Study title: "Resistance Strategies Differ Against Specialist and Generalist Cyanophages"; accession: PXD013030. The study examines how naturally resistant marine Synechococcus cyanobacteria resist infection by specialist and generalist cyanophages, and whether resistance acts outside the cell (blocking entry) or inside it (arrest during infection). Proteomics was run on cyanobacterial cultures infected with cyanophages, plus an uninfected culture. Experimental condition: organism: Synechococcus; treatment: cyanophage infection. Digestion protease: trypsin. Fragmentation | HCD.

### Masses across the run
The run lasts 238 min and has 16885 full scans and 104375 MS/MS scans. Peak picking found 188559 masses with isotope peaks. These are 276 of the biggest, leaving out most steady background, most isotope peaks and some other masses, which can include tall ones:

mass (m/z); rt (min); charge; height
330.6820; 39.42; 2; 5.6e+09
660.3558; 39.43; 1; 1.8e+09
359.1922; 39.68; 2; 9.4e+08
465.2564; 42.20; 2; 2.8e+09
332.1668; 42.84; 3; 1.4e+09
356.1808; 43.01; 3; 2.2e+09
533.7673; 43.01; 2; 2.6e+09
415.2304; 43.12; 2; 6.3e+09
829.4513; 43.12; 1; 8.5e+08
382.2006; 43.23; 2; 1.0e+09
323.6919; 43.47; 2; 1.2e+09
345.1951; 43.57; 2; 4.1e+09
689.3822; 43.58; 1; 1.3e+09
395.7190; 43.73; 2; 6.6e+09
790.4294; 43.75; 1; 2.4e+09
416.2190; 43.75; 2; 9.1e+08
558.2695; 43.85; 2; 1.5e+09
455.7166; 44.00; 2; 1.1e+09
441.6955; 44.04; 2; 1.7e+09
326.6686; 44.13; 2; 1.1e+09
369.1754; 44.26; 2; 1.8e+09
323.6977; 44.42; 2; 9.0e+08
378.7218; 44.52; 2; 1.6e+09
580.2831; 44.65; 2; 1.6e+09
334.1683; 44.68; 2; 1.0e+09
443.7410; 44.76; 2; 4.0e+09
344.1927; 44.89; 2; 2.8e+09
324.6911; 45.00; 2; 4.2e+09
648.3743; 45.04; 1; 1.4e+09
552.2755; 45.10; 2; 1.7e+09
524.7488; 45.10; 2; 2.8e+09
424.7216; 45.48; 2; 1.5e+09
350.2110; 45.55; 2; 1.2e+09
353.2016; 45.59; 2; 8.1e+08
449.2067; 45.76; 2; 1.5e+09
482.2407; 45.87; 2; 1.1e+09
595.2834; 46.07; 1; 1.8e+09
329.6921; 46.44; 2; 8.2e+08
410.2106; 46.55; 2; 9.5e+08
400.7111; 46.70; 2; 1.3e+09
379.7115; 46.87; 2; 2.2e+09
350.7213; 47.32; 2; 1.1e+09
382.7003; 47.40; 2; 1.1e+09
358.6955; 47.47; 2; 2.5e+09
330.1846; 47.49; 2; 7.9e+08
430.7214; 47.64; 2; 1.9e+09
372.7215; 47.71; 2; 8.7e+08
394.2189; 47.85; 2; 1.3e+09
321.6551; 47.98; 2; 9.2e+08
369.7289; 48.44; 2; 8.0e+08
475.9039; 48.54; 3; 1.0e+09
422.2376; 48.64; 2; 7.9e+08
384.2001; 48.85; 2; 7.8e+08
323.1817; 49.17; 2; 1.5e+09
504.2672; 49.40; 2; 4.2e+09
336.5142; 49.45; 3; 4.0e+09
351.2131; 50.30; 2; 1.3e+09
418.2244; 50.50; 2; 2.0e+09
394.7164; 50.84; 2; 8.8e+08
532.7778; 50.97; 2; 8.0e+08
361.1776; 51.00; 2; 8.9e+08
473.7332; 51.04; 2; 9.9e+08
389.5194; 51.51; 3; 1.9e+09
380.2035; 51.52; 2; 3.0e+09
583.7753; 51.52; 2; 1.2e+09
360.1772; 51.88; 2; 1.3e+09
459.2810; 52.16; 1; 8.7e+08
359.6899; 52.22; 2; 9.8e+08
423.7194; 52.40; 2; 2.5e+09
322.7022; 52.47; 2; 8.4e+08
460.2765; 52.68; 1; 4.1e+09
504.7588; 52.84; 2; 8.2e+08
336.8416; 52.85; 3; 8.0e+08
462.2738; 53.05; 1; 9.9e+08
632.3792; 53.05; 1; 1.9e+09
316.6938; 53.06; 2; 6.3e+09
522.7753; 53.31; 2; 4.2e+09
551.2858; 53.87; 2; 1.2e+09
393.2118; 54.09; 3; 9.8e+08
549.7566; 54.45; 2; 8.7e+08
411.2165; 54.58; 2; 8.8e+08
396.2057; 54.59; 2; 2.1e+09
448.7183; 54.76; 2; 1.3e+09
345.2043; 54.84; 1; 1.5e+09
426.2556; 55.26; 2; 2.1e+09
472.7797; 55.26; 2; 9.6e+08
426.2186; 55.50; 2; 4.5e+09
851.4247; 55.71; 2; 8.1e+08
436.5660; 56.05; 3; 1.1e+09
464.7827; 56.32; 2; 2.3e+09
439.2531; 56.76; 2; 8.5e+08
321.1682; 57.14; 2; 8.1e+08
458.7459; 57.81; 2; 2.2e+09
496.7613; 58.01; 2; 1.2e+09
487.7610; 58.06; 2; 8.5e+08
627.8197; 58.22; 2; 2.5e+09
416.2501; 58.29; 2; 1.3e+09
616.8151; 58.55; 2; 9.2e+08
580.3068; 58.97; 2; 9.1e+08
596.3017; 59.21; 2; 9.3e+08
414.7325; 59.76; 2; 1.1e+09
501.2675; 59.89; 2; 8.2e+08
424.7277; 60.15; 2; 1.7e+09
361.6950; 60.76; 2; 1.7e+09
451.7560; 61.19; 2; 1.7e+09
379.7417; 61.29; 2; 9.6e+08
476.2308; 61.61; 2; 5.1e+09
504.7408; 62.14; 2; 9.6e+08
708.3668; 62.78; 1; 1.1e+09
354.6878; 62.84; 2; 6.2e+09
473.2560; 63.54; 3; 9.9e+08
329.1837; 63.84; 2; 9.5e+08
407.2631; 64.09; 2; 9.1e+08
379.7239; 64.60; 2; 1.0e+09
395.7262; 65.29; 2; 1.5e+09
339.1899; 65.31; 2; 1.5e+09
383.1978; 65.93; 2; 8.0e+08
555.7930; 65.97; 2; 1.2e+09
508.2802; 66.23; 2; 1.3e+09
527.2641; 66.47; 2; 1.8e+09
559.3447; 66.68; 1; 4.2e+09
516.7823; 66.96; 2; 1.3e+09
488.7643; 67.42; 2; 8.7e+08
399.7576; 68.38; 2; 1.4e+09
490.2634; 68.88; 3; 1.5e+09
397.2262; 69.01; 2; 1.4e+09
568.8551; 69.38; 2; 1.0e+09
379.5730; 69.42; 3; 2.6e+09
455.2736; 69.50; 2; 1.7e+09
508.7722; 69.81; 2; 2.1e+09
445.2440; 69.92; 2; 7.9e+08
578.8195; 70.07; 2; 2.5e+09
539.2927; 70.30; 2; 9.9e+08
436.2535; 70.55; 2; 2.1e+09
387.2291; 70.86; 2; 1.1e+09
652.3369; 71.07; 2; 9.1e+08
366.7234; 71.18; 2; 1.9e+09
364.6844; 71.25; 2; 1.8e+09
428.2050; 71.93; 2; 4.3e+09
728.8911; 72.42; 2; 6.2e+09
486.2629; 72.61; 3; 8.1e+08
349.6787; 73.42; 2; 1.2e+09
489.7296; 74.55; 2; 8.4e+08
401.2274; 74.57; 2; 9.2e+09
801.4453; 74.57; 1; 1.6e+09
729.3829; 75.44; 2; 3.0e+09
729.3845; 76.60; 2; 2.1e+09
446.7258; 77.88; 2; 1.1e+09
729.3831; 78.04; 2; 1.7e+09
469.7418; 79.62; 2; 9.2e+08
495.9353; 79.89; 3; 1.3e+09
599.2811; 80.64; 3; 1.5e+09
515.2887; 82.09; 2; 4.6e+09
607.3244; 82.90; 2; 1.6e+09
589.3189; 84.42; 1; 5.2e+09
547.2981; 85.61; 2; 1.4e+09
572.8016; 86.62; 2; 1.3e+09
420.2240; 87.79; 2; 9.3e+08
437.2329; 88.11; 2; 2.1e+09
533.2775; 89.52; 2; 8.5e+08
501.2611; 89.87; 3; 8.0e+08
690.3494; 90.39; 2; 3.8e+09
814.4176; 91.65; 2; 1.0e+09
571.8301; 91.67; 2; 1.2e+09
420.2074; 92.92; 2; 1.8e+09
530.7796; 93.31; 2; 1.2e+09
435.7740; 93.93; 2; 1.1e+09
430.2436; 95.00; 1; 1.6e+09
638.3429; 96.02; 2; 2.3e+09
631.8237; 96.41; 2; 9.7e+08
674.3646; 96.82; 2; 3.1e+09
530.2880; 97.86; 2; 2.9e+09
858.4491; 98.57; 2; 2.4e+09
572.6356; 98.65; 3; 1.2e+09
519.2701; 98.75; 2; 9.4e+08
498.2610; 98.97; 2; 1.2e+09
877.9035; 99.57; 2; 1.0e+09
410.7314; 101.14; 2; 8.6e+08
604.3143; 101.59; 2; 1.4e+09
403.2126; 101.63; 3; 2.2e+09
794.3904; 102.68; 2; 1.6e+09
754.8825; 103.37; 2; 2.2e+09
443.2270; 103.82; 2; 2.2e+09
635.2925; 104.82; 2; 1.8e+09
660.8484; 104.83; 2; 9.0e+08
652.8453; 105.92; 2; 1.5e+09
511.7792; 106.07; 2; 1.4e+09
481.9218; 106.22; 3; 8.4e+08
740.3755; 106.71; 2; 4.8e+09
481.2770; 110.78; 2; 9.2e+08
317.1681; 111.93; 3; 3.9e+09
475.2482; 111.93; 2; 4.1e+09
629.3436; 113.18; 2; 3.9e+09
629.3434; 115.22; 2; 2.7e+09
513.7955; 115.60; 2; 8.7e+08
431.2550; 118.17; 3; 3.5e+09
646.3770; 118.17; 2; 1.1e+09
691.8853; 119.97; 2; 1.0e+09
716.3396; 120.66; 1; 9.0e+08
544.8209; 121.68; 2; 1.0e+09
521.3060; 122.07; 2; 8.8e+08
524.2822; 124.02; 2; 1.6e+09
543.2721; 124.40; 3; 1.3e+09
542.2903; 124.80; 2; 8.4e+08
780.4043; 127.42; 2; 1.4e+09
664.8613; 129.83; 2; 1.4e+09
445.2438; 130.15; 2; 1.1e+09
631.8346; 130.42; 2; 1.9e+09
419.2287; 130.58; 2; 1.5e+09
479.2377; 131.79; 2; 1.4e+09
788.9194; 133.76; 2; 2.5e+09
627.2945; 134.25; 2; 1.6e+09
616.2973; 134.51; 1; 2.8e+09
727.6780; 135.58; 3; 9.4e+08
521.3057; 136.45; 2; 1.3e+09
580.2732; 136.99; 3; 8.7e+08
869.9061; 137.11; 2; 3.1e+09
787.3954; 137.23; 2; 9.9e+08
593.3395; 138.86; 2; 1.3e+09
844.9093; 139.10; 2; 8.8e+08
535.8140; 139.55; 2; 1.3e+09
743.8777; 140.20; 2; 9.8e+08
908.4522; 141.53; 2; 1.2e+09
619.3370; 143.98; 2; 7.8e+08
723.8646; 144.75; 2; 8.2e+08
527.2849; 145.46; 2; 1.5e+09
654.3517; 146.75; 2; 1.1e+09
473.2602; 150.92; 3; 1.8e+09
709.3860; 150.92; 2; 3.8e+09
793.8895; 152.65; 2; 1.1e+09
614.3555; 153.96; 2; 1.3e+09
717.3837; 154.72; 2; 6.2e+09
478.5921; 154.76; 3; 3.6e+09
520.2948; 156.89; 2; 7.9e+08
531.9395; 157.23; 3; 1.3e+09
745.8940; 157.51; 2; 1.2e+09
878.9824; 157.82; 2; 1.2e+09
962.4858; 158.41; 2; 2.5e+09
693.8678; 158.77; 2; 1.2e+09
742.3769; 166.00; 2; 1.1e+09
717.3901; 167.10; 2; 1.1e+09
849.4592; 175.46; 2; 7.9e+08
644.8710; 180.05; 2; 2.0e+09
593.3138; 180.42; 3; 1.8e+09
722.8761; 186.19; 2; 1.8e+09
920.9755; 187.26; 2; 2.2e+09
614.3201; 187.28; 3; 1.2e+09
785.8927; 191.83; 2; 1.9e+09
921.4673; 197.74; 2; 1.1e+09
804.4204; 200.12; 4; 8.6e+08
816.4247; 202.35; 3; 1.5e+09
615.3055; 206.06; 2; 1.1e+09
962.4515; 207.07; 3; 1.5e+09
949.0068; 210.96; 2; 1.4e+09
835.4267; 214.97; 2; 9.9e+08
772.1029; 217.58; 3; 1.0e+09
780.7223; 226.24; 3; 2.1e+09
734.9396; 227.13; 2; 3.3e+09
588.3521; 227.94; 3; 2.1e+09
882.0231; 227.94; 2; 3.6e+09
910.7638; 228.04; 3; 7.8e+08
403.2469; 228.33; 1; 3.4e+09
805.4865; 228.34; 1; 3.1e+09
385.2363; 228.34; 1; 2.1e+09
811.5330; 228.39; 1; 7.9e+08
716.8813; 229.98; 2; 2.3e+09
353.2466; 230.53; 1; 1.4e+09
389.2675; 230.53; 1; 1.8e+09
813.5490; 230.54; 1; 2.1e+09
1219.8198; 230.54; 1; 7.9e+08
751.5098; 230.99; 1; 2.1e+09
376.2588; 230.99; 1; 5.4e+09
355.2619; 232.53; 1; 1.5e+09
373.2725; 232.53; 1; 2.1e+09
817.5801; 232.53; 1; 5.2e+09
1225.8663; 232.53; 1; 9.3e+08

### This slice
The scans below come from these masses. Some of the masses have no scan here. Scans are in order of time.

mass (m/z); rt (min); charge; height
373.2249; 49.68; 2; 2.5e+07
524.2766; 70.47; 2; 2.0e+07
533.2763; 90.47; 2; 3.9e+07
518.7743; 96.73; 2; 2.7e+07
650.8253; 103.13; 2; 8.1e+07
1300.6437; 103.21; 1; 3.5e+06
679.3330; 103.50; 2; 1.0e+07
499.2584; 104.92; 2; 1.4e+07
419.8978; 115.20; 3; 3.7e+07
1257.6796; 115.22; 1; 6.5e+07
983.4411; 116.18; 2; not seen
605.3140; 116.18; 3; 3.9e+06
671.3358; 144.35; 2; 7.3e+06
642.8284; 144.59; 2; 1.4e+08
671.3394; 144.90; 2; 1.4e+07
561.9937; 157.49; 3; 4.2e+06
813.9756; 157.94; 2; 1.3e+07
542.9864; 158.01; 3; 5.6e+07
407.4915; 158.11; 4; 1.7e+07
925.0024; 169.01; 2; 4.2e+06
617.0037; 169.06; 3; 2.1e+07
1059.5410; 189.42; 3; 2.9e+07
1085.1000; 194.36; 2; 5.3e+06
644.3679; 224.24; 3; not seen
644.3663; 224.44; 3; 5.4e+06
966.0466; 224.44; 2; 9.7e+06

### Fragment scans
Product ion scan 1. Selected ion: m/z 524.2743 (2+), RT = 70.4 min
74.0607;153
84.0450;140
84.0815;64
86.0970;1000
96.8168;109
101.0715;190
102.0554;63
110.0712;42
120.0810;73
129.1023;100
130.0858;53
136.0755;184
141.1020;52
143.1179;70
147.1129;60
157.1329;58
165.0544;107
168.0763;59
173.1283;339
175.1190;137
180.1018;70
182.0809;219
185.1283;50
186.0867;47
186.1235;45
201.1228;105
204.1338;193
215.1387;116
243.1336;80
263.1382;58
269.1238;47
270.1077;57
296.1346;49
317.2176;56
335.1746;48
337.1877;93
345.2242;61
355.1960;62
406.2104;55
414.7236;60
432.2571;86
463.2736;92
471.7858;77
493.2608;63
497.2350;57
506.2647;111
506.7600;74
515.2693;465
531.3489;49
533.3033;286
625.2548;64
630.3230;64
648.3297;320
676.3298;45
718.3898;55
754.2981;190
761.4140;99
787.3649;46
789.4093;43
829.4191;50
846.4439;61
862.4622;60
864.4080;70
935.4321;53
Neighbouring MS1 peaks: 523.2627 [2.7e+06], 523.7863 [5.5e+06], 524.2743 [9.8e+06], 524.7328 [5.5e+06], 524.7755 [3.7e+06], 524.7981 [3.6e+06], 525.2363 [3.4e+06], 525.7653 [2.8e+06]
Possible identities: {"QGTLDTSGLR": 0.99}
Ions assigned: imm. L/I 86.0970, parent-H2O++ 515.2693, y6 648.3297, y5 533.3033, a1 101.0715, imm. T 74.0607, imm. Q-NH3 84.0450, y1 175.1190, TL internal 215.1387, y7 761.4140, y4 432.2571, y6-H2O 630.3230, y3 345.2242, y8 862.4622, b2-H2O 168.0763, b5-H2O 497.2350, b3-NH3 270.1077, b3-H2O 269.1238, b2 186.0867

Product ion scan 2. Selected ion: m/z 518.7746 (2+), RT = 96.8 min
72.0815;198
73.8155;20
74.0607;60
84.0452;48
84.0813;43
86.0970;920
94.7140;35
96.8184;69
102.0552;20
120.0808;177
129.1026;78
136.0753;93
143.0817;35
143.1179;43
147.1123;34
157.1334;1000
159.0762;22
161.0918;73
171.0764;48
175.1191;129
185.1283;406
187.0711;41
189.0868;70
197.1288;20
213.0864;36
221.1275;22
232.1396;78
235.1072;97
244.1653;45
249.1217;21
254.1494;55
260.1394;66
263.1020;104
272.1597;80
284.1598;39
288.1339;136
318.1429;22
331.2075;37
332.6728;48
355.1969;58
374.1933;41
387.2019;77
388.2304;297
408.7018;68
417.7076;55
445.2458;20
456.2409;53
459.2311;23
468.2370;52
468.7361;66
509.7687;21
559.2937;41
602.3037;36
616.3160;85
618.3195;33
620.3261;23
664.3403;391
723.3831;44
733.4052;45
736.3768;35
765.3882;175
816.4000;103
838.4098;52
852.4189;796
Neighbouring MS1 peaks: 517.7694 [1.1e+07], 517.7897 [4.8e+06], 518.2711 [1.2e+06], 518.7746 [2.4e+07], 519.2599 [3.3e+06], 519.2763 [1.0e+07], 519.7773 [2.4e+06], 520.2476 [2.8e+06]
Possible identities: {"ALSTFEGVGR": 0.99}
Ions assigned: a2 157.1334, imm. L/I 86.0970, y8 852.4189, b2 185.1283, y6 664.3403, y4 388.2304, imm. V 72.0815, imm. F 120.0808, y7 765.3882, y1 175.1191, b3 272.1597, y2 232.1396, ST-CO internal 161.0918, ST internal 189.0868, imm. T 74.0607, b4-H2O 355.1969, b3-H2O 254.1494, y8-H2O++ 417.7076, ST-H2O internal 171.0764, imm. E-H2O 84.0452, y6++ 332.6728, a3 244.1653, y7-H2O++ 374.1933, EG internal 187.0711, y3 331.2075, EG-CO internal 159.0762, TF-CO internal 221.1275, TF internal 249.1217, parent-H2O++ 509.7687, imm. E 102.0552

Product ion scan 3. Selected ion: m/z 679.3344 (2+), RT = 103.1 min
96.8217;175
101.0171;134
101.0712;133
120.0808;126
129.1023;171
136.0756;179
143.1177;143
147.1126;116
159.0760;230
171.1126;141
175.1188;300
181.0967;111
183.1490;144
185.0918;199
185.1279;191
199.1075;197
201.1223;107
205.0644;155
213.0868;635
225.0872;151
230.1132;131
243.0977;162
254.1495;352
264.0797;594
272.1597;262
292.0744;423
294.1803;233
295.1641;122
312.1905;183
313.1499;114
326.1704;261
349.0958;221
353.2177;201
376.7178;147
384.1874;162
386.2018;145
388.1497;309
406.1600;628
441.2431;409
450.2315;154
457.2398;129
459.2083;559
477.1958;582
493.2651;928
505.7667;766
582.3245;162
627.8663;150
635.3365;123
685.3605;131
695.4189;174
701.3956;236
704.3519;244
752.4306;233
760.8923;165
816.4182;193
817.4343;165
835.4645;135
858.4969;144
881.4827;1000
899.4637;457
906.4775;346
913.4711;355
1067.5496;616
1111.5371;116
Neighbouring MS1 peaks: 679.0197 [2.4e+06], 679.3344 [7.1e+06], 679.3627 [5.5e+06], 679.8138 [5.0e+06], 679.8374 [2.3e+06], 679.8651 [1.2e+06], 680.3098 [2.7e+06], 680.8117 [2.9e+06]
Possible identities: {"KAE[Carbamidomethyl]PVLGM[Oxidation]PDLD": 0.30, "K[Carbamidomethyl]AEPVLGM[Oxidation]PDLD": 0.05}
The doubt is over which residue is modified.
Ions assigned (first sequence): y4 459.2083, b8 899.4637, b7 752.4306, b5 582.3245, b8++ 450.2315, b7++ 376.7178, b3 386.2018, b8-CH4SO 835.4645, b10 1111.5371

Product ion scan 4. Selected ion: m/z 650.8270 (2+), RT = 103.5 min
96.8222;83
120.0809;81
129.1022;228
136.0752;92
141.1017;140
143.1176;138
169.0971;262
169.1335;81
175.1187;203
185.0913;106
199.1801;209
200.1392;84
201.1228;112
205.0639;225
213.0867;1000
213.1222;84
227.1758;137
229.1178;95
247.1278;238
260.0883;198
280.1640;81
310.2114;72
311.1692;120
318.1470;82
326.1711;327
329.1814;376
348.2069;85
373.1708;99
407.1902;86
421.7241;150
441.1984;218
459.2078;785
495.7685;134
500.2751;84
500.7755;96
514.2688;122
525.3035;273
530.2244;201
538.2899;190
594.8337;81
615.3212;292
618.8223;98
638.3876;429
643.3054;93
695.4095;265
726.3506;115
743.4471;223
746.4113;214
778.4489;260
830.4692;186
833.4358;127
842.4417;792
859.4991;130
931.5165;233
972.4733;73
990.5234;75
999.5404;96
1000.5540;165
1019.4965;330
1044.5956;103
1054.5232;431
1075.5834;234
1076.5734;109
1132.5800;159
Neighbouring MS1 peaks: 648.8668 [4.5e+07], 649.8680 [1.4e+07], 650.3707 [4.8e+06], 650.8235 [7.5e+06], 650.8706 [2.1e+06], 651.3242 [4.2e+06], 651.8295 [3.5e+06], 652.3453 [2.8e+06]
Possible identities: {"KAEPVLGM[Oxidation]PDLD": 0.99}
Ions assigned: b8 842.4417, y4 459.2078, b10 1054.5232, b6 638.3876, b3 329.1814, EPV internal 326.1711, b5 525.3035, b7 695.4095, b8-CH4SO 778.4489, y2 247.1278, y4-H2O 441.1984, b8++ 421.7241, PVLGM[Oxidation] internal 514.2688, b3-H2O 311.1692, parent-CH4SO++ 618.8223, y2-H2O 229.1178, b7++ 348.2069, b2 200.1392, LGM[Oxidation] internal 318.1470, b10-CH4SO 990.5234, y9 972.4733, PVL internal 310.2114

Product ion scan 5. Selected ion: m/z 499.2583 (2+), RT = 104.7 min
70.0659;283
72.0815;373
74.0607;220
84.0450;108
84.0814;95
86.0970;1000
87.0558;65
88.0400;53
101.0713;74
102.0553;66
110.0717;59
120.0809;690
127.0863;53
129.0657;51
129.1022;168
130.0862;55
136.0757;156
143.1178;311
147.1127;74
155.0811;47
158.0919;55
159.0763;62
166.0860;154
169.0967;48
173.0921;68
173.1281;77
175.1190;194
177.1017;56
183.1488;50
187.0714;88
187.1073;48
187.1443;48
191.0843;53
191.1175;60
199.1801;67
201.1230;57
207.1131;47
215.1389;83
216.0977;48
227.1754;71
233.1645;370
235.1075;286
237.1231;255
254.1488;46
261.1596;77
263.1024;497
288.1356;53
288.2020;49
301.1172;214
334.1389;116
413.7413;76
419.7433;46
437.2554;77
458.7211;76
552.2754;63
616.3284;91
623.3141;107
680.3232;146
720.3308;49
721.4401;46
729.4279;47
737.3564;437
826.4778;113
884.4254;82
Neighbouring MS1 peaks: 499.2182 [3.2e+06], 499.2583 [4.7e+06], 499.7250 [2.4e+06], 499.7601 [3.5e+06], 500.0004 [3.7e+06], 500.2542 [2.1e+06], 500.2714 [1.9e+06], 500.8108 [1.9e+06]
Possible identities: {"LFNADVYR": 0.99}
Ions assigned: imm. L/I 86.0970, imm. F 120.0809, y6 737.3564, imm. V 72.0815, a2 233.1645, y1 175.1190, imm. Y 136.0757, y5 623.3141, AD internal 187.0714, y7 884.4254, b2 261.1596, imm. N 87.0558, y4 552.2754, AD-CO internal 159.0763, y1-NH3 158.0919, imm. D 88.0400, y6-NH3 720.3308

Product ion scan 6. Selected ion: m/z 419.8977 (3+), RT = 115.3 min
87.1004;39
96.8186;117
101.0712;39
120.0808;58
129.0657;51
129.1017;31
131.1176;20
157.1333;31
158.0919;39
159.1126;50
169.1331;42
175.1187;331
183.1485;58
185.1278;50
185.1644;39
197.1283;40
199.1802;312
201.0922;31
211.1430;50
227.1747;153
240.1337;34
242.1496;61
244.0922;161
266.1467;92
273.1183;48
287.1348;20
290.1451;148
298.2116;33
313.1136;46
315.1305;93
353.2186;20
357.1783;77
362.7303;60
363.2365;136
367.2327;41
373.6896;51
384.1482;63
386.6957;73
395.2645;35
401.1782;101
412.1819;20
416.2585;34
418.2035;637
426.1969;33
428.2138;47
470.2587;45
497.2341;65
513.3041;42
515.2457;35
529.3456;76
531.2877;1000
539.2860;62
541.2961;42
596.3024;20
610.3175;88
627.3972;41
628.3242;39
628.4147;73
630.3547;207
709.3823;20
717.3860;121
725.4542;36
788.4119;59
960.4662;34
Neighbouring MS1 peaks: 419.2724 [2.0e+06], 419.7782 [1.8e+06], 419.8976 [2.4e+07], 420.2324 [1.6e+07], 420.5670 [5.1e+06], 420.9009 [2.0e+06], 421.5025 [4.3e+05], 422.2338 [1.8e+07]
Possible identities: {"LLAGDASVLQDR": 0.99}
Ions assigned: y4 531.2877, y3 418.2035, y1 175.1187, a2 199.1802, y5 630.3547, QD internal 244.0922, b2 227.1747, y2 290.1451, y6 717.3860, y3-NH3 401.1782, AGDA internal 315.1305, y4++ 266.1467, b7-H2O 610.3175, LQD internal 357.1783, LQ internal 242.1496, AG internal 129.0657, LA internal 185.1278, y2-NH3 273.1183, b5 470.2587, a6 513.3041, b6 541.2961, b7 628.3242, y1-NH3 158.0919, imm. Q 101.0712, y9 960.4662, b3 298.2116, LA-CO internal 157.1333, y3-NH3++ 201.0922, b8-H2O 709.3823

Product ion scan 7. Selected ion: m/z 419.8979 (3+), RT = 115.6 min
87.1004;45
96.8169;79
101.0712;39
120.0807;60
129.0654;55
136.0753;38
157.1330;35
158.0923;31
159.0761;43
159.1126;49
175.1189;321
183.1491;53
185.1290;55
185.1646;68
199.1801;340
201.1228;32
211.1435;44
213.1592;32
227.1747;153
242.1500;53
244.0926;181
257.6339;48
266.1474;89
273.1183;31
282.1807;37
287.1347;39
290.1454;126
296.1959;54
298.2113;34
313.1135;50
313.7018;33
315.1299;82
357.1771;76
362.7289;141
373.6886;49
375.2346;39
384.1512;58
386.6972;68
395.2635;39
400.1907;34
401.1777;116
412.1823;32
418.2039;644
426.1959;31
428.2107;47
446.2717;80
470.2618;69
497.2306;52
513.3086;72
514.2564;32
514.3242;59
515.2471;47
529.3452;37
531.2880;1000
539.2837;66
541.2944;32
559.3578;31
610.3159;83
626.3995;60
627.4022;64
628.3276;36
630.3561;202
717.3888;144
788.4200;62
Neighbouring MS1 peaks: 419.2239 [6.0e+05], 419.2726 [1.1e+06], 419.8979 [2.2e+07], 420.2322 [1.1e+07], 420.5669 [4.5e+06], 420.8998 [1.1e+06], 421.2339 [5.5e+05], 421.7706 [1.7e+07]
Same precursor as scan 6 and at about the same time. The peaks in common include that scan's b7, y1, y2, y3, y4, y4++, y5 and y6.
Possible identities: {"LLAGDASVLQDR": 0.99}
Ions assigned: y4 531.2880, y3 418.2039, a2 199.1801, y1 175.1189, y5 630.3561, QD internal 244.0926, b2 227.1747, y6 717.3888, y2 290.1454, y3-NH3 401.1777, y4++ 266.1474, b7-H2O 610.3159, AGDA internal 315.1299, LQD internal 357.1771, b5 470.2618, VL-CO internal 185.1646, y7 788.4200, AG internal 129.0654, LA internal 185.1290, LQ internal 242.1500, y4-NH3++ 257.6339, AS internal 159.0761, imm. Q 101.0712, b7 628.3276, LA-CO internal 157.1330, b3 298.2113, y3-H2O 400.1907, y4-NH3 514.2564, VL internal 213.1592, b6 541.2944, y1-NH3 158.0923, y2-NH3 273.1183

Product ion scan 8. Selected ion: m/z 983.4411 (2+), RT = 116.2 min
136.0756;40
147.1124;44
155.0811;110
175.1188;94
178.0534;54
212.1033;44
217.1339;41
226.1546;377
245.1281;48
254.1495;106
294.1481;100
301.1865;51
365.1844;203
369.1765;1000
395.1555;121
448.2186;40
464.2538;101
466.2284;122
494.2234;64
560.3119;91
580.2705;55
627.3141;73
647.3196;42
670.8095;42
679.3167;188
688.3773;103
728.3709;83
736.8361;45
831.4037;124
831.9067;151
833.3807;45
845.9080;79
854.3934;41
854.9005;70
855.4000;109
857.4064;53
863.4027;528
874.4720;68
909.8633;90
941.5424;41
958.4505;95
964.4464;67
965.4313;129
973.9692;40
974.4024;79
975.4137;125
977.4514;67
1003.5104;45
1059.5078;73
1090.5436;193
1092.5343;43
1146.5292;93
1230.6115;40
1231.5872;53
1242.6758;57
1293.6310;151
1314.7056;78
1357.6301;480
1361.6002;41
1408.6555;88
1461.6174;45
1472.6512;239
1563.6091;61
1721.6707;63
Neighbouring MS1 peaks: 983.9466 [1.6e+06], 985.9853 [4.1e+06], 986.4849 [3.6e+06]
Possible identities: {"[Gln->pyro-Glu]-QEPGVDPNSTTETYVAM[Oxidation]K": 0.99}
Ions assigned: PGVD internal 369.1765, y16++ 863.4027, y12 1357.6301, y13 1472.6512, y3 365.1844, y12++ 679.3167, y16-CH4SO++ isotope 831.9067, y12-CH4SO 1293.6310, y16-CH4SO++ 831.4037, a5 466.2284, b4 395.1555, y16-H2O++ 2nd isotope 855.4000, PGV internal 254.1495, y4 464.2538, y2 294.1481, y8 958.4505, y10 1146.5292, y13-CH4SO 1408.6555, y6 728.3709, y9 1059.5078, y5 627.3141, y16-H2O++ isotope 854.9005, b5 494.2234, PGVDPN internal 580.2705, y7 857.4064, y3-CH4SO 301.1865, y13++ 736.8361, y1 147.1124, y12-NH3++ 670.8095, y12-CH4SO++ 647.3196, y16-H2O++ 854.3934, imm. Y 136.0756

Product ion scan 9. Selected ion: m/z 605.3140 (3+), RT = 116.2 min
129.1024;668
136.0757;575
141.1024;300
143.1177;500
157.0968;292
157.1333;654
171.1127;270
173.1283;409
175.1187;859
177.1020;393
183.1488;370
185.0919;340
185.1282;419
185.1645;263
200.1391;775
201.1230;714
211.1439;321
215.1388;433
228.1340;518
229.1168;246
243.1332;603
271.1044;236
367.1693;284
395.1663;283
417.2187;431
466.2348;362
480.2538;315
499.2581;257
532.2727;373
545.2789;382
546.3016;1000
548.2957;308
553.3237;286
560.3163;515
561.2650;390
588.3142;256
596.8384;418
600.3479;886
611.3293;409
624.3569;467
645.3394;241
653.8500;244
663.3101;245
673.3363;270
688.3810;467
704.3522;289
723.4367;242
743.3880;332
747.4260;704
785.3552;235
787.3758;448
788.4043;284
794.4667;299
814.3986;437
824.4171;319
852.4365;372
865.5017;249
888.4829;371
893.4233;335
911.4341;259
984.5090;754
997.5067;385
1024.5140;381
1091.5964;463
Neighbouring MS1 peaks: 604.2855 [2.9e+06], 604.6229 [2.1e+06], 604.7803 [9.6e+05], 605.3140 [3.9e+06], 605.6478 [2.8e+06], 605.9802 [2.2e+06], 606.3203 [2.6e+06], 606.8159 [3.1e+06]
Possible identities: {"LEVINM[Oxidation]TPLNQQGQGR": 0.90}
Ions assigned: y1 175.1187, b2 243.1332, y7 787.3758, a2 215.1388, y4 417.2187, y9 997.5067, y5 545.2789, y6 673.3363, y9++ 499.2581

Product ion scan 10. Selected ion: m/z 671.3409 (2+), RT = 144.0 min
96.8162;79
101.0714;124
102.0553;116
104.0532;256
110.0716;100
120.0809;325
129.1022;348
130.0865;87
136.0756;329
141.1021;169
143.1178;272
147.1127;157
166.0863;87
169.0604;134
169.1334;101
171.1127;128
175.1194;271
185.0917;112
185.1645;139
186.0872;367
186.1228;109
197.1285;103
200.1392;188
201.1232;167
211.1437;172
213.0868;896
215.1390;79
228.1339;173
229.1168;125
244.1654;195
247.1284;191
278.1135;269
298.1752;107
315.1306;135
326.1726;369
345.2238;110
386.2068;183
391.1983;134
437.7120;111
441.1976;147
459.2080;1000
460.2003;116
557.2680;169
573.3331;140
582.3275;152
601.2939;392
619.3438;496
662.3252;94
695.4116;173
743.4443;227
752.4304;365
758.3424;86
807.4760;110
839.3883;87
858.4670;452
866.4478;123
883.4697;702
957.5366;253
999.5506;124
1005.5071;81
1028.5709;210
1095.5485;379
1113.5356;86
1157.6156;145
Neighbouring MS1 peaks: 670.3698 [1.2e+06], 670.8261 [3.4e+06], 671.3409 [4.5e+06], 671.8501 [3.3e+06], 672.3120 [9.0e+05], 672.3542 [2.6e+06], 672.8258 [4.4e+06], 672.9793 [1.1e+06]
Possible identities: {"KAE[Carbamidomethyl]PVLGMPDLD": 0.45, "K[Carbamidomethyl]AEPVLGMPDLD": 0.20, "[Carbamidomethyl]-KAEPVLGMPDLD": 0.10}
The doubt is over which residue is modified.
Ions assigned (first sequence): y4 459.2080, b8 883.4697, b10 1095.5485, PDL internal 326.1726, b7 752.4304, imm. M 104.0532, y2 247.1284, b2 200.1392, b3 386.2068, b6 695.4116, b5 582.3275, y4-H2O 441.1976, y2-H2O 229.1168, b8-NH3 866.4478

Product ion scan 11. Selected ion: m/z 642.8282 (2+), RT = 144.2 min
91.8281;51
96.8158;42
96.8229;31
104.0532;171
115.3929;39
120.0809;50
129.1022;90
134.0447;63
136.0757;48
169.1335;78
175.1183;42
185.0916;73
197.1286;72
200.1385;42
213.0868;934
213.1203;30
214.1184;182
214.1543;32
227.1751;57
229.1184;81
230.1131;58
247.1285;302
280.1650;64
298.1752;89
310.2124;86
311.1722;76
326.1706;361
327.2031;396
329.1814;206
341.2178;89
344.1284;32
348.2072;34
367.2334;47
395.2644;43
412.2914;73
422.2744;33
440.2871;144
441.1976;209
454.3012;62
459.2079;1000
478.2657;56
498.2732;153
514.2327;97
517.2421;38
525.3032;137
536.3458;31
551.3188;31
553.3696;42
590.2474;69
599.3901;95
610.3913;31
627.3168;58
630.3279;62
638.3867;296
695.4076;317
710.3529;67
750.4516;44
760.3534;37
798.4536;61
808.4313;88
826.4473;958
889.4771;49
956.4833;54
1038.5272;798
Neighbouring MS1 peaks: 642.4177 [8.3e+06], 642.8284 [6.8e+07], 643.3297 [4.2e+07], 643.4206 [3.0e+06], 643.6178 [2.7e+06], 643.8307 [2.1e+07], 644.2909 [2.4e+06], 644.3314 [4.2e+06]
Compared with scan 4, the neutral mass is about 16.00 Da lighter. Shared peaks include that scan's b2, b3, b5, b6, b7, b7++, y2 and y4. Shifted by that mass: scan 4's b8 to 826.4473, b10 to 1038.5272, y9 to 956.4833.
Possible identities: {"KAEPVLGMPDLD": 0.99}
Ions assigned: y4 459.2079, b8 826.4473, PD internal 213.0868, b10 1038.5272, EPV internal 326.1706, b7 695.4076, y2 247.1285, b6 638.3867, y4-H2O 441.1976, b3 329.1814, imm. M 104.0532, PVLGM internal 498.2732, b5 525.3032, b8-H2O 808.4313, PVL internal 310.2124, y2-H2O 229.1184, PV-CO internal 169.1335, b3-H2O 311.1722, PD-CO internal 185.0916, PV internal 197.1286, y5 590.2474, y1 134.0447, a8 798.4536, y9 956.4833, PVLG internal 367.2334, b2 200.1385, y7 760.3534, b7++ 348.2072, MPD internal 344.1284, a6 610.3913

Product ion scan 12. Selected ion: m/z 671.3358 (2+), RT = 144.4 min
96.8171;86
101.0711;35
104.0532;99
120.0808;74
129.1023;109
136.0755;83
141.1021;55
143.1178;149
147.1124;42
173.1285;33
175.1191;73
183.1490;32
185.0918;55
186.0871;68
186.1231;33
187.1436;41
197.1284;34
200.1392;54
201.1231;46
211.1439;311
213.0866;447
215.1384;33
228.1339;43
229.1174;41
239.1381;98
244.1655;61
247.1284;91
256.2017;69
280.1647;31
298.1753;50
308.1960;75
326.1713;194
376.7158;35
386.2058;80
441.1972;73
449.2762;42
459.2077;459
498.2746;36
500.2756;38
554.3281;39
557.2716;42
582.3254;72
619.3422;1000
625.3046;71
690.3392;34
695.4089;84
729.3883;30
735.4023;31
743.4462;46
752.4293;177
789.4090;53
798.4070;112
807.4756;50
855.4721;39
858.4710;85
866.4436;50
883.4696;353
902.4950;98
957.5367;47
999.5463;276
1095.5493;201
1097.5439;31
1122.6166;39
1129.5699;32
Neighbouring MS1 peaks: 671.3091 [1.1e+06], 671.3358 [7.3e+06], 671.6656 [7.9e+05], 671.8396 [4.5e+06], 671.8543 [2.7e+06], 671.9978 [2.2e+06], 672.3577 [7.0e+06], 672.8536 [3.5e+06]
Relative to scan 11, this peptide measures about 57.02 Da heavier. The peaks in common include scan 11's b2, y2 and y4. Moved by the same mass, divided by the ion's charge: scan 11's b3 to 386.2058, b5 to 582.3254, b6 to 695.4089, b7 to 752.4293, b7++ to 376.7158.
Possible identities: {"KAE[Carbamidomethyl]PVLGMPDLD": 0.50, "K[Carbamidomethyl]AEPVLGMPDLD": 0.10, "[Carbamidomethyl]-KAEPVLGMPDLD": 0.10}
The doubt is over which residue is modified.
Ions assigned (first sequence): y4 459.2077, b8 883.4696, b10 1095.5493, PDL internal 326.1713, b7 752.4293, imm. M 104.0532, y2 247.1284, b6 695.4089, b3 386.2058, y4-H2O 441.1972, b5 582.3254, b2 200.1392, b8-NH3 866.4436, y2-H2O 229.1174, a5 554.3281, a8 855.4721, PVLGM internal 498.2746, b7++ 376.7158, b7-NH3 735.4023

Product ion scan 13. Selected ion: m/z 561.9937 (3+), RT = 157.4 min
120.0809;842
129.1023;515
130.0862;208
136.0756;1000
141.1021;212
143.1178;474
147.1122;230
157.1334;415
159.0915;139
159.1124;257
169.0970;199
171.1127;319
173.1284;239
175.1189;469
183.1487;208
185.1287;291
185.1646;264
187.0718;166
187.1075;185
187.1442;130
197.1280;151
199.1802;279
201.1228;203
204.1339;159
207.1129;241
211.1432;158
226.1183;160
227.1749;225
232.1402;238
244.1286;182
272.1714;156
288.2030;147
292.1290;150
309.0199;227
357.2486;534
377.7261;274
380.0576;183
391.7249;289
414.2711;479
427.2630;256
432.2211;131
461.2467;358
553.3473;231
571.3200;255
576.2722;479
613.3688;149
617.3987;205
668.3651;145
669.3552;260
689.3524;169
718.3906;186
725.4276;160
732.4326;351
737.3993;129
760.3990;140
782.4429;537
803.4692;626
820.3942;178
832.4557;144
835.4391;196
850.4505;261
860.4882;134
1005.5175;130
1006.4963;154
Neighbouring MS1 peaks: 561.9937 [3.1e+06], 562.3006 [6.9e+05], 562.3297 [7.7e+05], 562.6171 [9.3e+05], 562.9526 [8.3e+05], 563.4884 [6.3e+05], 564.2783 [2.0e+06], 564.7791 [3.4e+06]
Possible identities: {"KPK[Carbamidomethyl]EELVADFLPLK": 0.25, "K[Carbamidomethyl]PKEELVADFLPLK": 0.15, "[Carbamidomethyl]-KPKEELVADFLPLK": 0.10, "KPKEE[Carbamidomethyl]LVADFLPLK": 0.10}
The doubt is over which residue is modified.
Ions assigned (first sequence): imm. F 120.0809, y7 803.4692, b6 782.4429, y3 357.2486, y1-H2O 129.1023, y6 732.4326, b6++ 391.7249, b5 669.3552, y1 147.1122, y1-NH3 130.0862, y5 617.3987

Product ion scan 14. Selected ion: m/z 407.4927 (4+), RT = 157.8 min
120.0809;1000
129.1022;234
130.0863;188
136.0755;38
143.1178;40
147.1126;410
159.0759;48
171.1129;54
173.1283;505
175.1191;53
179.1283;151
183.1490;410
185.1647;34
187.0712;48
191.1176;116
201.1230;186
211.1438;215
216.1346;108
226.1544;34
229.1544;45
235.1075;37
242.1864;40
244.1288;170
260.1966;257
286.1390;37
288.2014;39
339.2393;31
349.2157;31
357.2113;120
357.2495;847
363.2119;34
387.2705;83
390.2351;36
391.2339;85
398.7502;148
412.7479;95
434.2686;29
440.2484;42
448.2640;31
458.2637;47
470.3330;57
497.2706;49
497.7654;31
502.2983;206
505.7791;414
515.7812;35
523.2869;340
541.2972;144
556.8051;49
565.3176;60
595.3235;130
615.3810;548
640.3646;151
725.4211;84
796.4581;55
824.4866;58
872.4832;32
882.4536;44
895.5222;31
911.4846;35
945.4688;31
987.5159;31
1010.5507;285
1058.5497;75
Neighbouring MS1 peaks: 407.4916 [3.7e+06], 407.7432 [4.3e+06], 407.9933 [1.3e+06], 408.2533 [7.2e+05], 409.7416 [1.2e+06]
Possible identities: {"KPKEELVADFLPLK": 0.99}
Ions assigned: imm. F 120.0809, y3 357.2495, b9++ 505.7791, y1 147.1126, LP-CO internal 183.1490, b9 1010.5507, y2 260.1966, y1-H2O 129.1022, LP internal 211.1438, y1-NH3 130.0863, y3++ 179.1283, b7++ 412.7479, b6 725.4211, b7 824.4866, y4 470.3330, VA internal 171.1129, b9-NH3++ 497.2706, AD-CO internal 159.0759, AD internal 187.0712, VA-CO internal 143.1178, y2-H2O 242.1864, VAD internal 286.1390, b6++ 363.2119, b2 226.1544, y3-H2O 339.2393, b8 895.5222, b8++ 448.2640

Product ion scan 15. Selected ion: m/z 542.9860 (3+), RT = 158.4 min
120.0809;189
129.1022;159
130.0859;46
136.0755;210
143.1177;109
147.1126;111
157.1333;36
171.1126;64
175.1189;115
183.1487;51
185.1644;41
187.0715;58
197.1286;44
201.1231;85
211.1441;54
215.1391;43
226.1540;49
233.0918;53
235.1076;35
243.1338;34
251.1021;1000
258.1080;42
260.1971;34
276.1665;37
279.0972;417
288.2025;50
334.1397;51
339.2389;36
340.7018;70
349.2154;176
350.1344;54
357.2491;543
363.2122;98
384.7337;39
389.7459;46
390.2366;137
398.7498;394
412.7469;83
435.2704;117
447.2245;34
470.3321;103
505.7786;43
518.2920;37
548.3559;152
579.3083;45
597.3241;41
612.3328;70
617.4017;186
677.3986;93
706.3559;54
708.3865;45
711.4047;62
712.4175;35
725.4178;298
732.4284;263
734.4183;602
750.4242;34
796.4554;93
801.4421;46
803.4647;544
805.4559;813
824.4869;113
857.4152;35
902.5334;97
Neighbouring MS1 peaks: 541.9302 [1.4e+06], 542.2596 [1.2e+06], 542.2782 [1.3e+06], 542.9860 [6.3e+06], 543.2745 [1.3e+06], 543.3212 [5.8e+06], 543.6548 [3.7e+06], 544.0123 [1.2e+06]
The same neutral mass as scan 14, at another charge. Recurring here: scan 14's b6++, b7, b7++, b9++, y1, y2, y3 and y4.
Possible identities: {"KPKEELVADFLPLK": 0.99}
Ions assigned: y7 803.4647, y3 357.2491, b6 725.4178, y6 732.4284, imm. F 120.0809, y5 617.4017, y1-H2O 129.1022, b7 824.4869, y1 147.1126, y4 470.3321, b6++ 363.2122, y8 902.5334, b7++ 412.7469, b5 612.3328, ADF internal 334.1397, b2 226.1540, y1-NH3 130.0859, b10++ 579.3083, b6-NH3 708.3865, b9++ 505.7786, PKEEL internal 597.3241, y3-H2O 339.2389, y2 260.1971, ADFL internal 447.2245

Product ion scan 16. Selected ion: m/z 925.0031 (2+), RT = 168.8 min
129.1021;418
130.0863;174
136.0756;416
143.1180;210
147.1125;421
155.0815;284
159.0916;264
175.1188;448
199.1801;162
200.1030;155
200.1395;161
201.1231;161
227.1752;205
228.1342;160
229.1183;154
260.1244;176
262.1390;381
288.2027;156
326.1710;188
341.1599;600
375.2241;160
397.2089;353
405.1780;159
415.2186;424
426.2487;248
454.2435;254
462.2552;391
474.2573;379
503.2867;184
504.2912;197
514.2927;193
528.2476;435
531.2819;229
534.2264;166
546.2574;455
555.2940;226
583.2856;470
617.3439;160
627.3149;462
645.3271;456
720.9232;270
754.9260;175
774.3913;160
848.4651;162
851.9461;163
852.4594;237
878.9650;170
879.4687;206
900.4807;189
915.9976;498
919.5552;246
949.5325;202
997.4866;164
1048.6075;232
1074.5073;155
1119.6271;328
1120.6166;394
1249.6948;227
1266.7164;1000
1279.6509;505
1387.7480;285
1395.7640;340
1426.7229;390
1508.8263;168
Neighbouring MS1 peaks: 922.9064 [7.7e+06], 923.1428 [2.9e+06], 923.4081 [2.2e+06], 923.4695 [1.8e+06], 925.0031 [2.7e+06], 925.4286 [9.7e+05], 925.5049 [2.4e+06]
Possible identities: {"GPWLEPLRGPNGLSLDK": 0.99}
Ions assigned: y12 1266.7164, b3 341.1599, parent-H2O++ 915.9976, b5 583.2856, y1 147.1125, y1-H2O 129.1021, y4 462.2552, y2 262.1390, y13 1395.7640, b13 1387.7480, b2 155.0815, imm. W 159.0916, b4 454.2435, a4 426.2487, y12-NH3 1249.6948, a5 555.2940, b8 949.5325, y9 900.4807, y14++ 754.9260, y1-NH3 130.0863, y14 1508.8263, b16++ 851.9461, y3 375.2241

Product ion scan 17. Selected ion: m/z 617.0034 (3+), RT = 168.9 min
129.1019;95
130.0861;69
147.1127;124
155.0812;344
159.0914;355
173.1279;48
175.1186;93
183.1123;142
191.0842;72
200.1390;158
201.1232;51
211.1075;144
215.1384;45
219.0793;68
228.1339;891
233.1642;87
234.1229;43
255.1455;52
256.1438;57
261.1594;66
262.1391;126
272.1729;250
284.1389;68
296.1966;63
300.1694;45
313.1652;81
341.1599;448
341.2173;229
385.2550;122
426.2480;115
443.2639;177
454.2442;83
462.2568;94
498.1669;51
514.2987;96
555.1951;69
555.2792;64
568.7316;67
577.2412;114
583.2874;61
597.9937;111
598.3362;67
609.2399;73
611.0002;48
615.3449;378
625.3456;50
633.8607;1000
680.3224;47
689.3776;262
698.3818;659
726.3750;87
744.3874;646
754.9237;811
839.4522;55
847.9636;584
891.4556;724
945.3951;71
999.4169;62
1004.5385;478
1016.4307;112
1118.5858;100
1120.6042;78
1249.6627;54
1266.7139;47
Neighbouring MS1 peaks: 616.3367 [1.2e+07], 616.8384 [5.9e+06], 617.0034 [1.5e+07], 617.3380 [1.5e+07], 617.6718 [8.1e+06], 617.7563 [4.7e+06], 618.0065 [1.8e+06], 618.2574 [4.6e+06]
Same neutral mass as scan 16, in a different charge state and at about the same time. Recurring here: scan 16's b3, b4, b5, y1, y2, y4, y12 and y14++.
Possible identities: {"GPWLEPLRGPNGLSLDK": 0.90}
Ions assigned: y12++ 633.8607, y14++ 754.9237, y13++ 698.3818, y15++ 847.9636, b3 341.1599, imm. W 159.0914, b2 155.0812, y13-H2O++ 689.3776, WL-CO internal 272.1729, LS-H2O internal 183.1123, y2 262.1391, y1 147.1127, a4 426.2480, y16+++ 597.9937, y1-H2O 129.1019, y4 462.2568, b4 454.2442, a3 313.1652, y1-NH3 130.0861, PW internal 284.1389, b5 583.2874, PW-CO internal 256.1438, y15-NH3++ 839.4522, LS internal 201.1232, y12-NH3++ 625.3456, parent-H2O+++ 611.0002, LS-CO internal 173.1279, y12 1266.7139, WL internal 300.1694

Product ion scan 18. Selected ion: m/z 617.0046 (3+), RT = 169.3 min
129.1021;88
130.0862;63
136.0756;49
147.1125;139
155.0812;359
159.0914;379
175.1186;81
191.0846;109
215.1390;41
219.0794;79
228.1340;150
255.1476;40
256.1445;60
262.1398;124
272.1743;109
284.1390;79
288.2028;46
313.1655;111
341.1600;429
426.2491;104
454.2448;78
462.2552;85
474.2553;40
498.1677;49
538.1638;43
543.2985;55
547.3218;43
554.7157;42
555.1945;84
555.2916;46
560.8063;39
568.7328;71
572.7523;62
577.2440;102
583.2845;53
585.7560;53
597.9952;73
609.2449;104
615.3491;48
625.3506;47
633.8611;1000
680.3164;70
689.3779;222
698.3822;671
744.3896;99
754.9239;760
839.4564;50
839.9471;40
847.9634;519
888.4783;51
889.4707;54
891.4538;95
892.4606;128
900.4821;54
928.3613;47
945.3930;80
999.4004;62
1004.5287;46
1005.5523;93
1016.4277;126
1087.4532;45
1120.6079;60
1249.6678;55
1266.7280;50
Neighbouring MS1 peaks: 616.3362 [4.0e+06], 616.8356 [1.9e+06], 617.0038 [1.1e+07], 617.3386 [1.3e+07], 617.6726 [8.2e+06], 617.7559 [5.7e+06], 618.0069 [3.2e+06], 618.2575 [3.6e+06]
The same neutral mass as scan 16, in a different charge state and at about the same time. Shared peaks include scan 16's b3, b4, b5, y1, y2, y4, y9 and y14++.
Possible identities: {"GPWLEPLRGPNGLSLDK": 0.99}
Ions assigned: y12++ 633.8611, y14++ 754.9239, y13++ 698.3822, y15++ 847.9634, b3 341.1600, imm. W 159.0914, b2 155.0812, y13-H2O++ 689.3779, y1 147.1125, y2 262.1398, a3 313.1655, a4 426.2491, y1-H2O 129.1021, y4 462.2552, PW internal 284.1390, b4 454.2448, y16+++ 597.9952, y1-NH3 130.0862, PW-CO internal 256.1445, b10-H2O++ 543.2985, y9 900.4821, b5 583.2845, y15-NH3++ 839.4564, y12-NH3++ 625.3506, a5 555.2916

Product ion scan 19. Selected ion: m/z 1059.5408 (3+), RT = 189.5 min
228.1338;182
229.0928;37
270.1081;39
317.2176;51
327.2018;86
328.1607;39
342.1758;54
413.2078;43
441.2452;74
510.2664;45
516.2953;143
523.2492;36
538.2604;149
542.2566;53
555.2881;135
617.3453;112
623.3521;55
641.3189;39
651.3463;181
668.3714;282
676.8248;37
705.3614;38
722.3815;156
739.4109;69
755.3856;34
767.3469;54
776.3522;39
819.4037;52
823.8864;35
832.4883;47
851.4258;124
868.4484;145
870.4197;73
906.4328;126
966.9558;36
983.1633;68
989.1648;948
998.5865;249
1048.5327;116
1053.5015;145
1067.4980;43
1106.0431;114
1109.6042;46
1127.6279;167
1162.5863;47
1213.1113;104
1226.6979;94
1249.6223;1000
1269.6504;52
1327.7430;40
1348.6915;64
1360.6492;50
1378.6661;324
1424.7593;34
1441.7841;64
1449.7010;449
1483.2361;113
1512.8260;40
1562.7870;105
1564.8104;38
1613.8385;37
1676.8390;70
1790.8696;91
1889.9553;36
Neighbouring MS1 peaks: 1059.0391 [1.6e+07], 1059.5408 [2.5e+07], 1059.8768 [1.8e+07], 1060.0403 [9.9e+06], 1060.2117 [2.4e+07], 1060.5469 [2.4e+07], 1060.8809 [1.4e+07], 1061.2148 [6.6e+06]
Possible identities: {"LTLPM[Oxidation]SGTGSAAM[Oxidation]EATLANTVEPGDTVLVAVK": 0.60}
Ions assigned: y10 998.5865, y11 1127.6279, y12 1226.6979, y14 1441.7841, y3 317.2176, y13 1327.7430, y15 1512.8260, y14-NH3 1424.7593

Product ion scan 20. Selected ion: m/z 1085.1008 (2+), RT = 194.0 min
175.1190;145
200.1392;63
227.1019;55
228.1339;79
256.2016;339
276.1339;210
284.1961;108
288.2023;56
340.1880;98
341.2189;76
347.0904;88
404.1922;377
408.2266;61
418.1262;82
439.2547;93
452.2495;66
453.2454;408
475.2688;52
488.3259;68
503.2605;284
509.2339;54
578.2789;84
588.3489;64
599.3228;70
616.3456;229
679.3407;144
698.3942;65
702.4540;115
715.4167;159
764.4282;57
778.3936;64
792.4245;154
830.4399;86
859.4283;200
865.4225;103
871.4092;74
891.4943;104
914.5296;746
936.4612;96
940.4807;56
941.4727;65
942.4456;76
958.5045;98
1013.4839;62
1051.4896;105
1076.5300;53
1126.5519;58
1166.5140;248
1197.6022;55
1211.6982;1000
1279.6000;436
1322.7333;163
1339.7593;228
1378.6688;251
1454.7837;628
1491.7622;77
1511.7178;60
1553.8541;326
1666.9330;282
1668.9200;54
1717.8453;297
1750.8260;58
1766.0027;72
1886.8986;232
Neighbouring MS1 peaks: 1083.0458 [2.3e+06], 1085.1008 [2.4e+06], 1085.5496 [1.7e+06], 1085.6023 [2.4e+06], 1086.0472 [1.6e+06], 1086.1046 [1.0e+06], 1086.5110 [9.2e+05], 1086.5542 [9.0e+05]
Possible identities: {"FQQVLVDQPTVPDTISILR": 0.99}
Ions assigned: y11 1211.6982, y8 914.5296, y13 1454.7837, b3 404.1922, y14 1553.8541, b4 503.2605, y15 1666.9330, b5 616.3456, y12 1339.7593, b2 276.1339, y12-NH3 1322.7333, b6 715.4167, y1 175.1190, y6 702.4540, b8 958.5045, b7 830.4399, QV internal 228.1339, QVL internal 341.2189, y16 1766.0027, b5-NH3 599.3228, b8-NH3 941.4727, a5 588.3489, QV-CO internal 200.1392, b8-H2O 940.4807, y2 288.2023, a4 475.2688

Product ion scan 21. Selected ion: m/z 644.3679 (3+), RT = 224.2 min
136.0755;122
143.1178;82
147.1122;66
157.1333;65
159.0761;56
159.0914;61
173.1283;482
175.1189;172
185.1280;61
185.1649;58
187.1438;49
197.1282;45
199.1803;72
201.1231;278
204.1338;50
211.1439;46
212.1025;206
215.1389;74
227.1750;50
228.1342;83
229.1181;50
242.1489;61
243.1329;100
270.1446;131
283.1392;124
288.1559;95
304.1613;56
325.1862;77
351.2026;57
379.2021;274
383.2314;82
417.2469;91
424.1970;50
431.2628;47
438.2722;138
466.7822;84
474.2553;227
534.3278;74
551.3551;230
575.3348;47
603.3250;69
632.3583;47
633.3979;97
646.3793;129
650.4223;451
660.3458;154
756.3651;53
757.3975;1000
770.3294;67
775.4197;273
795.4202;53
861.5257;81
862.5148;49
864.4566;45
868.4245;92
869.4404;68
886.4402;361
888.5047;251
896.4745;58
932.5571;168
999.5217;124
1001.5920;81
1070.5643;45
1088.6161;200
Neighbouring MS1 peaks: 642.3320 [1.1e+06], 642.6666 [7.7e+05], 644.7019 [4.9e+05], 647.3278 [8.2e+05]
Possible identities: {"NPLLLVPNAIEPGWLER": 0.90}
Ions assigned: y6 757.3975, b6 650.4223, y7 886.4402, y6++ 379.2021, b5 551.3551, b2 212.1025, y1 175.1189, b9 932.5571, y5 660.3458, b4 438.2722, y8 999.5217, PNA internal 283.1392, IE internal 243.1329, b6-NH3 633.3979, y7-H2O 868.4245, y3 417.2469, b8 861.5257, b3 325.1862, IE-CO internal 215.1389, b5-NH3 534.3278, LL-CO internal 199.1803, y4 603.3250, AI-CO internal 157.1333, imm. W 159.0914, AI internal 185.1280, y2 304.1613, LL internal 227.1750, PL internal 211.1439, VP internal 197.1282, y9 1070.5643
Probably co-isolated: SLSLLEASELVK [z=2] - y1 147.1122, b2 201.1231, b3 288.1559, y6 646.3793, y7 775.4197, y8 888.5047, y9 1001.5920, y10 1088.6161

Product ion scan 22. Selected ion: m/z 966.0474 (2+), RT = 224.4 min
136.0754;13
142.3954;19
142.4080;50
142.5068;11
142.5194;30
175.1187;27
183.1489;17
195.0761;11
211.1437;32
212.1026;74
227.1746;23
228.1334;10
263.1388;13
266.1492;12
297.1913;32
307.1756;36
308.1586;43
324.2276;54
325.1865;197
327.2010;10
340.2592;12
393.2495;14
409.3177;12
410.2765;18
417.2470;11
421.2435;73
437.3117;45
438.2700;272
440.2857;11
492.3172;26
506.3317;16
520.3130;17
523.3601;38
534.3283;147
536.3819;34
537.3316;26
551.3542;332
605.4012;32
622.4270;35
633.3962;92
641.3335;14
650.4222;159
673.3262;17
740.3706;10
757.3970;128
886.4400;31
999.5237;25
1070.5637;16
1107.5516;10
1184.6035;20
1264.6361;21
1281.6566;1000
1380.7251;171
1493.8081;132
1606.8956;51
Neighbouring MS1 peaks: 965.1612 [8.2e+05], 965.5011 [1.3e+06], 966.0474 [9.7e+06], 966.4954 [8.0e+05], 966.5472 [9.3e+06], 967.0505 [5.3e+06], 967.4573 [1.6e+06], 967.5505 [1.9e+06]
The same neutral mass as scan 21, at another charge and at about the same time. Shared peaks include scan 21's b5, b6, y1, y3, y6, y7, y8 and y9.
Possible identities: {"NPLLLVPNAIEPGWLER": 0.90}
Ions assigned: y11 1281.6566, b5 551.3542, b4 438.2700, b3 325.1865, y12 1380.7251, b6 650.4222, b5-NH3 534.3283, y13 1493.8081, y6 757.3970, b6-NH3 633.3962, b2 212.1026, b4-NH3 421.2435, PLL internal 324.2276, y14 1606.8956, PLLL internal 437.3117, b3-NH3 308.1586, a5 523.3601, b3-H2O 307.1756, a6 622.4270, PLLLV internal 536.3819, PL internal 211.1437, a3 297.1913, y7 886.4400, y1 175.1187, y8 999.5237, LL internal 227.1746, y11-NH3 1264.6361, y10 1184.6035, a4 410.2765, PL-CO internal 183.1489, y9 1070.5637, y11++ 641.3335, LLL internal 340.2592, y3 417.2470, b2-NH3 195.0761, y6-NH3 740.3706

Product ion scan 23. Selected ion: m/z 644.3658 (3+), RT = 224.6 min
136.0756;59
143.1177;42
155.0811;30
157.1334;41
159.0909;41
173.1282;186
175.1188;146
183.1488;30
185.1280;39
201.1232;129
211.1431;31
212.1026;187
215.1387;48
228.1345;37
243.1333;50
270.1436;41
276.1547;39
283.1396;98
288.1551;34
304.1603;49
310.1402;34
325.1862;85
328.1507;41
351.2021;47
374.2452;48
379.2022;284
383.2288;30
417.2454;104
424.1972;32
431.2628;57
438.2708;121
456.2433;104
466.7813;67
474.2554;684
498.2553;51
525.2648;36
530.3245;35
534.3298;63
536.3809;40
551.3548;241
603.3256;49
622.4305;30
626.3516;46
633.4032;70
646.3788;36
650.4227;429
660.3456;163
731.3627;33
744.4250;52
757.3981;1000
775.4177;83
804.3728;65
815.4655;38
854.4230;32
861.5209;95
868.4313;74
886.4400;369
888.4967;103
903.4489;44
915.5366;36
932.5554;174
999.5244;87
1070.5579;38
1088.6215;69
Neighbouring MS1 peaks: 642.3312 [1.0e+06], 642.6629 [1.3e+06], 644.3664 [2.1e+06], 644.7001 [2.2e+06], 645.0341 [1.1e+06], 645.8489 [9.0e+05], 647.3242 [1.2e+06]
The same neutral mass as scan 22, in a different charge state and at about the same time. Shared peaks include scan 22's b5, b6, y1, y3, y6, y7, y8 and y9.
Possible identities: {"NPLLLVPNAIEPGWLER": 0.99}
Ions assigned: y6 757.3981, b6 650.4227, y7 886.4400, y6++ 379.2022, b5 551.3548, b2 212.1026, b9 932.5554, y5 660.3456, y1 175.1188, b4 438.2708, y3 417.2454, PNA internal 283.1396, b8 861.5209, y8 999.5244, b3 325.1862, y7-H2O 868.4313, b5-NH3 534.3298, IE internal 243.1333, y2 304.1603, y4 603.3256, IE-CO internal 215.1387, AI-CO internal 157.1334, imm. W 159.0909, PLLLV internal 536.3809, AI internal 185.1280, y9 1070.5579, b9-NH3 915.5366, PNAIE internal 525.2648, PL internal 211.1431, a6 622.4305, PL-CO internal 183.1488, PG internal 155.0811

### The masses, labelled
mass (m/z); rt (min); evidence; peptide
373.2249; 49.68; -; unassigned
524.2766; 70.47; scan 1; QGTLDTSGLR
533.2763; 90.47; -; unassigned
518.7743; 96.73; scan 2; ALSTFEGVGR
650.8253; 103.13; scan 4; KAEPVLGM[Oxidation]PDLD
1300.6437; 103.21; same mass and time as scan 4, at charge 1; KAEPVLGM[Oxidation]PDLD
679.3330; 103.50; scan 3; KAE[Carbamidomethyl]PVLGM[Oxidation]PDLD (only a guess)
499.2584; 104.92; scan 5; LFNADVYR
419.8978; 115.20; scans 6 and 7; LLAGDASVLQDR
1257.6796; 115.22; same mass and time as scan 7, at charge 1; LLAGDASVLQDR
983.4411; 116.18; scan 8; [Gln->pyro-Glu]-QEPGVDPNSTTETYVAM[Oxidation]K
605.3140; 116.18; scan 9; LEVINM[Oxidation]TPLNQQGQGR
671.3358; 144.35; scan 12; KAE[Carbamidomethyl]PVLGMPDLD (uncertain)
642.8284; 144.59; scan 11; KAEPVLGMPDLD
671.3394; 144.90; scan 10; KAE[Carbamidomethyl]PVLGMPDLD (only a guess)
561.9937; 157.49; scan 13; KPK[Carbamidomethyl]EELVADFLPLK (only a guess)
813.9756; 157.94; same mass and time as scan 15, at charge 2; KPKEELVADFLPLK
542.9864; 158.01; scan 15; KPKEELVADFLPLK
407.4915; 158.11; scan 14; KPKEELVADFLPLK
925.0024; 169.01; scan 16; GPWLEPLRGPNGLSLDK
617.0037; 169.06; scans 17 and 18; GPWLEPLRGPNGLSLDK
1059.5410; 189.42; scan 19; LTLPM[Oxidation]SGTGSAAM[Oxidation]EATLANTVEPGDTVLVAVK (uncertain)
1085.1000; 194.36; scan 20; FQQVLVDQPTVPDTISILR
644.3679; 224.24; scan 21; NPLLLVPNAIEPGWLER
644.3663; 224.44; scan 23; NPLLLVPNAIEPGWLER
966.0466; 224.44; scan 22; NPLLLVPNAIEPGWLER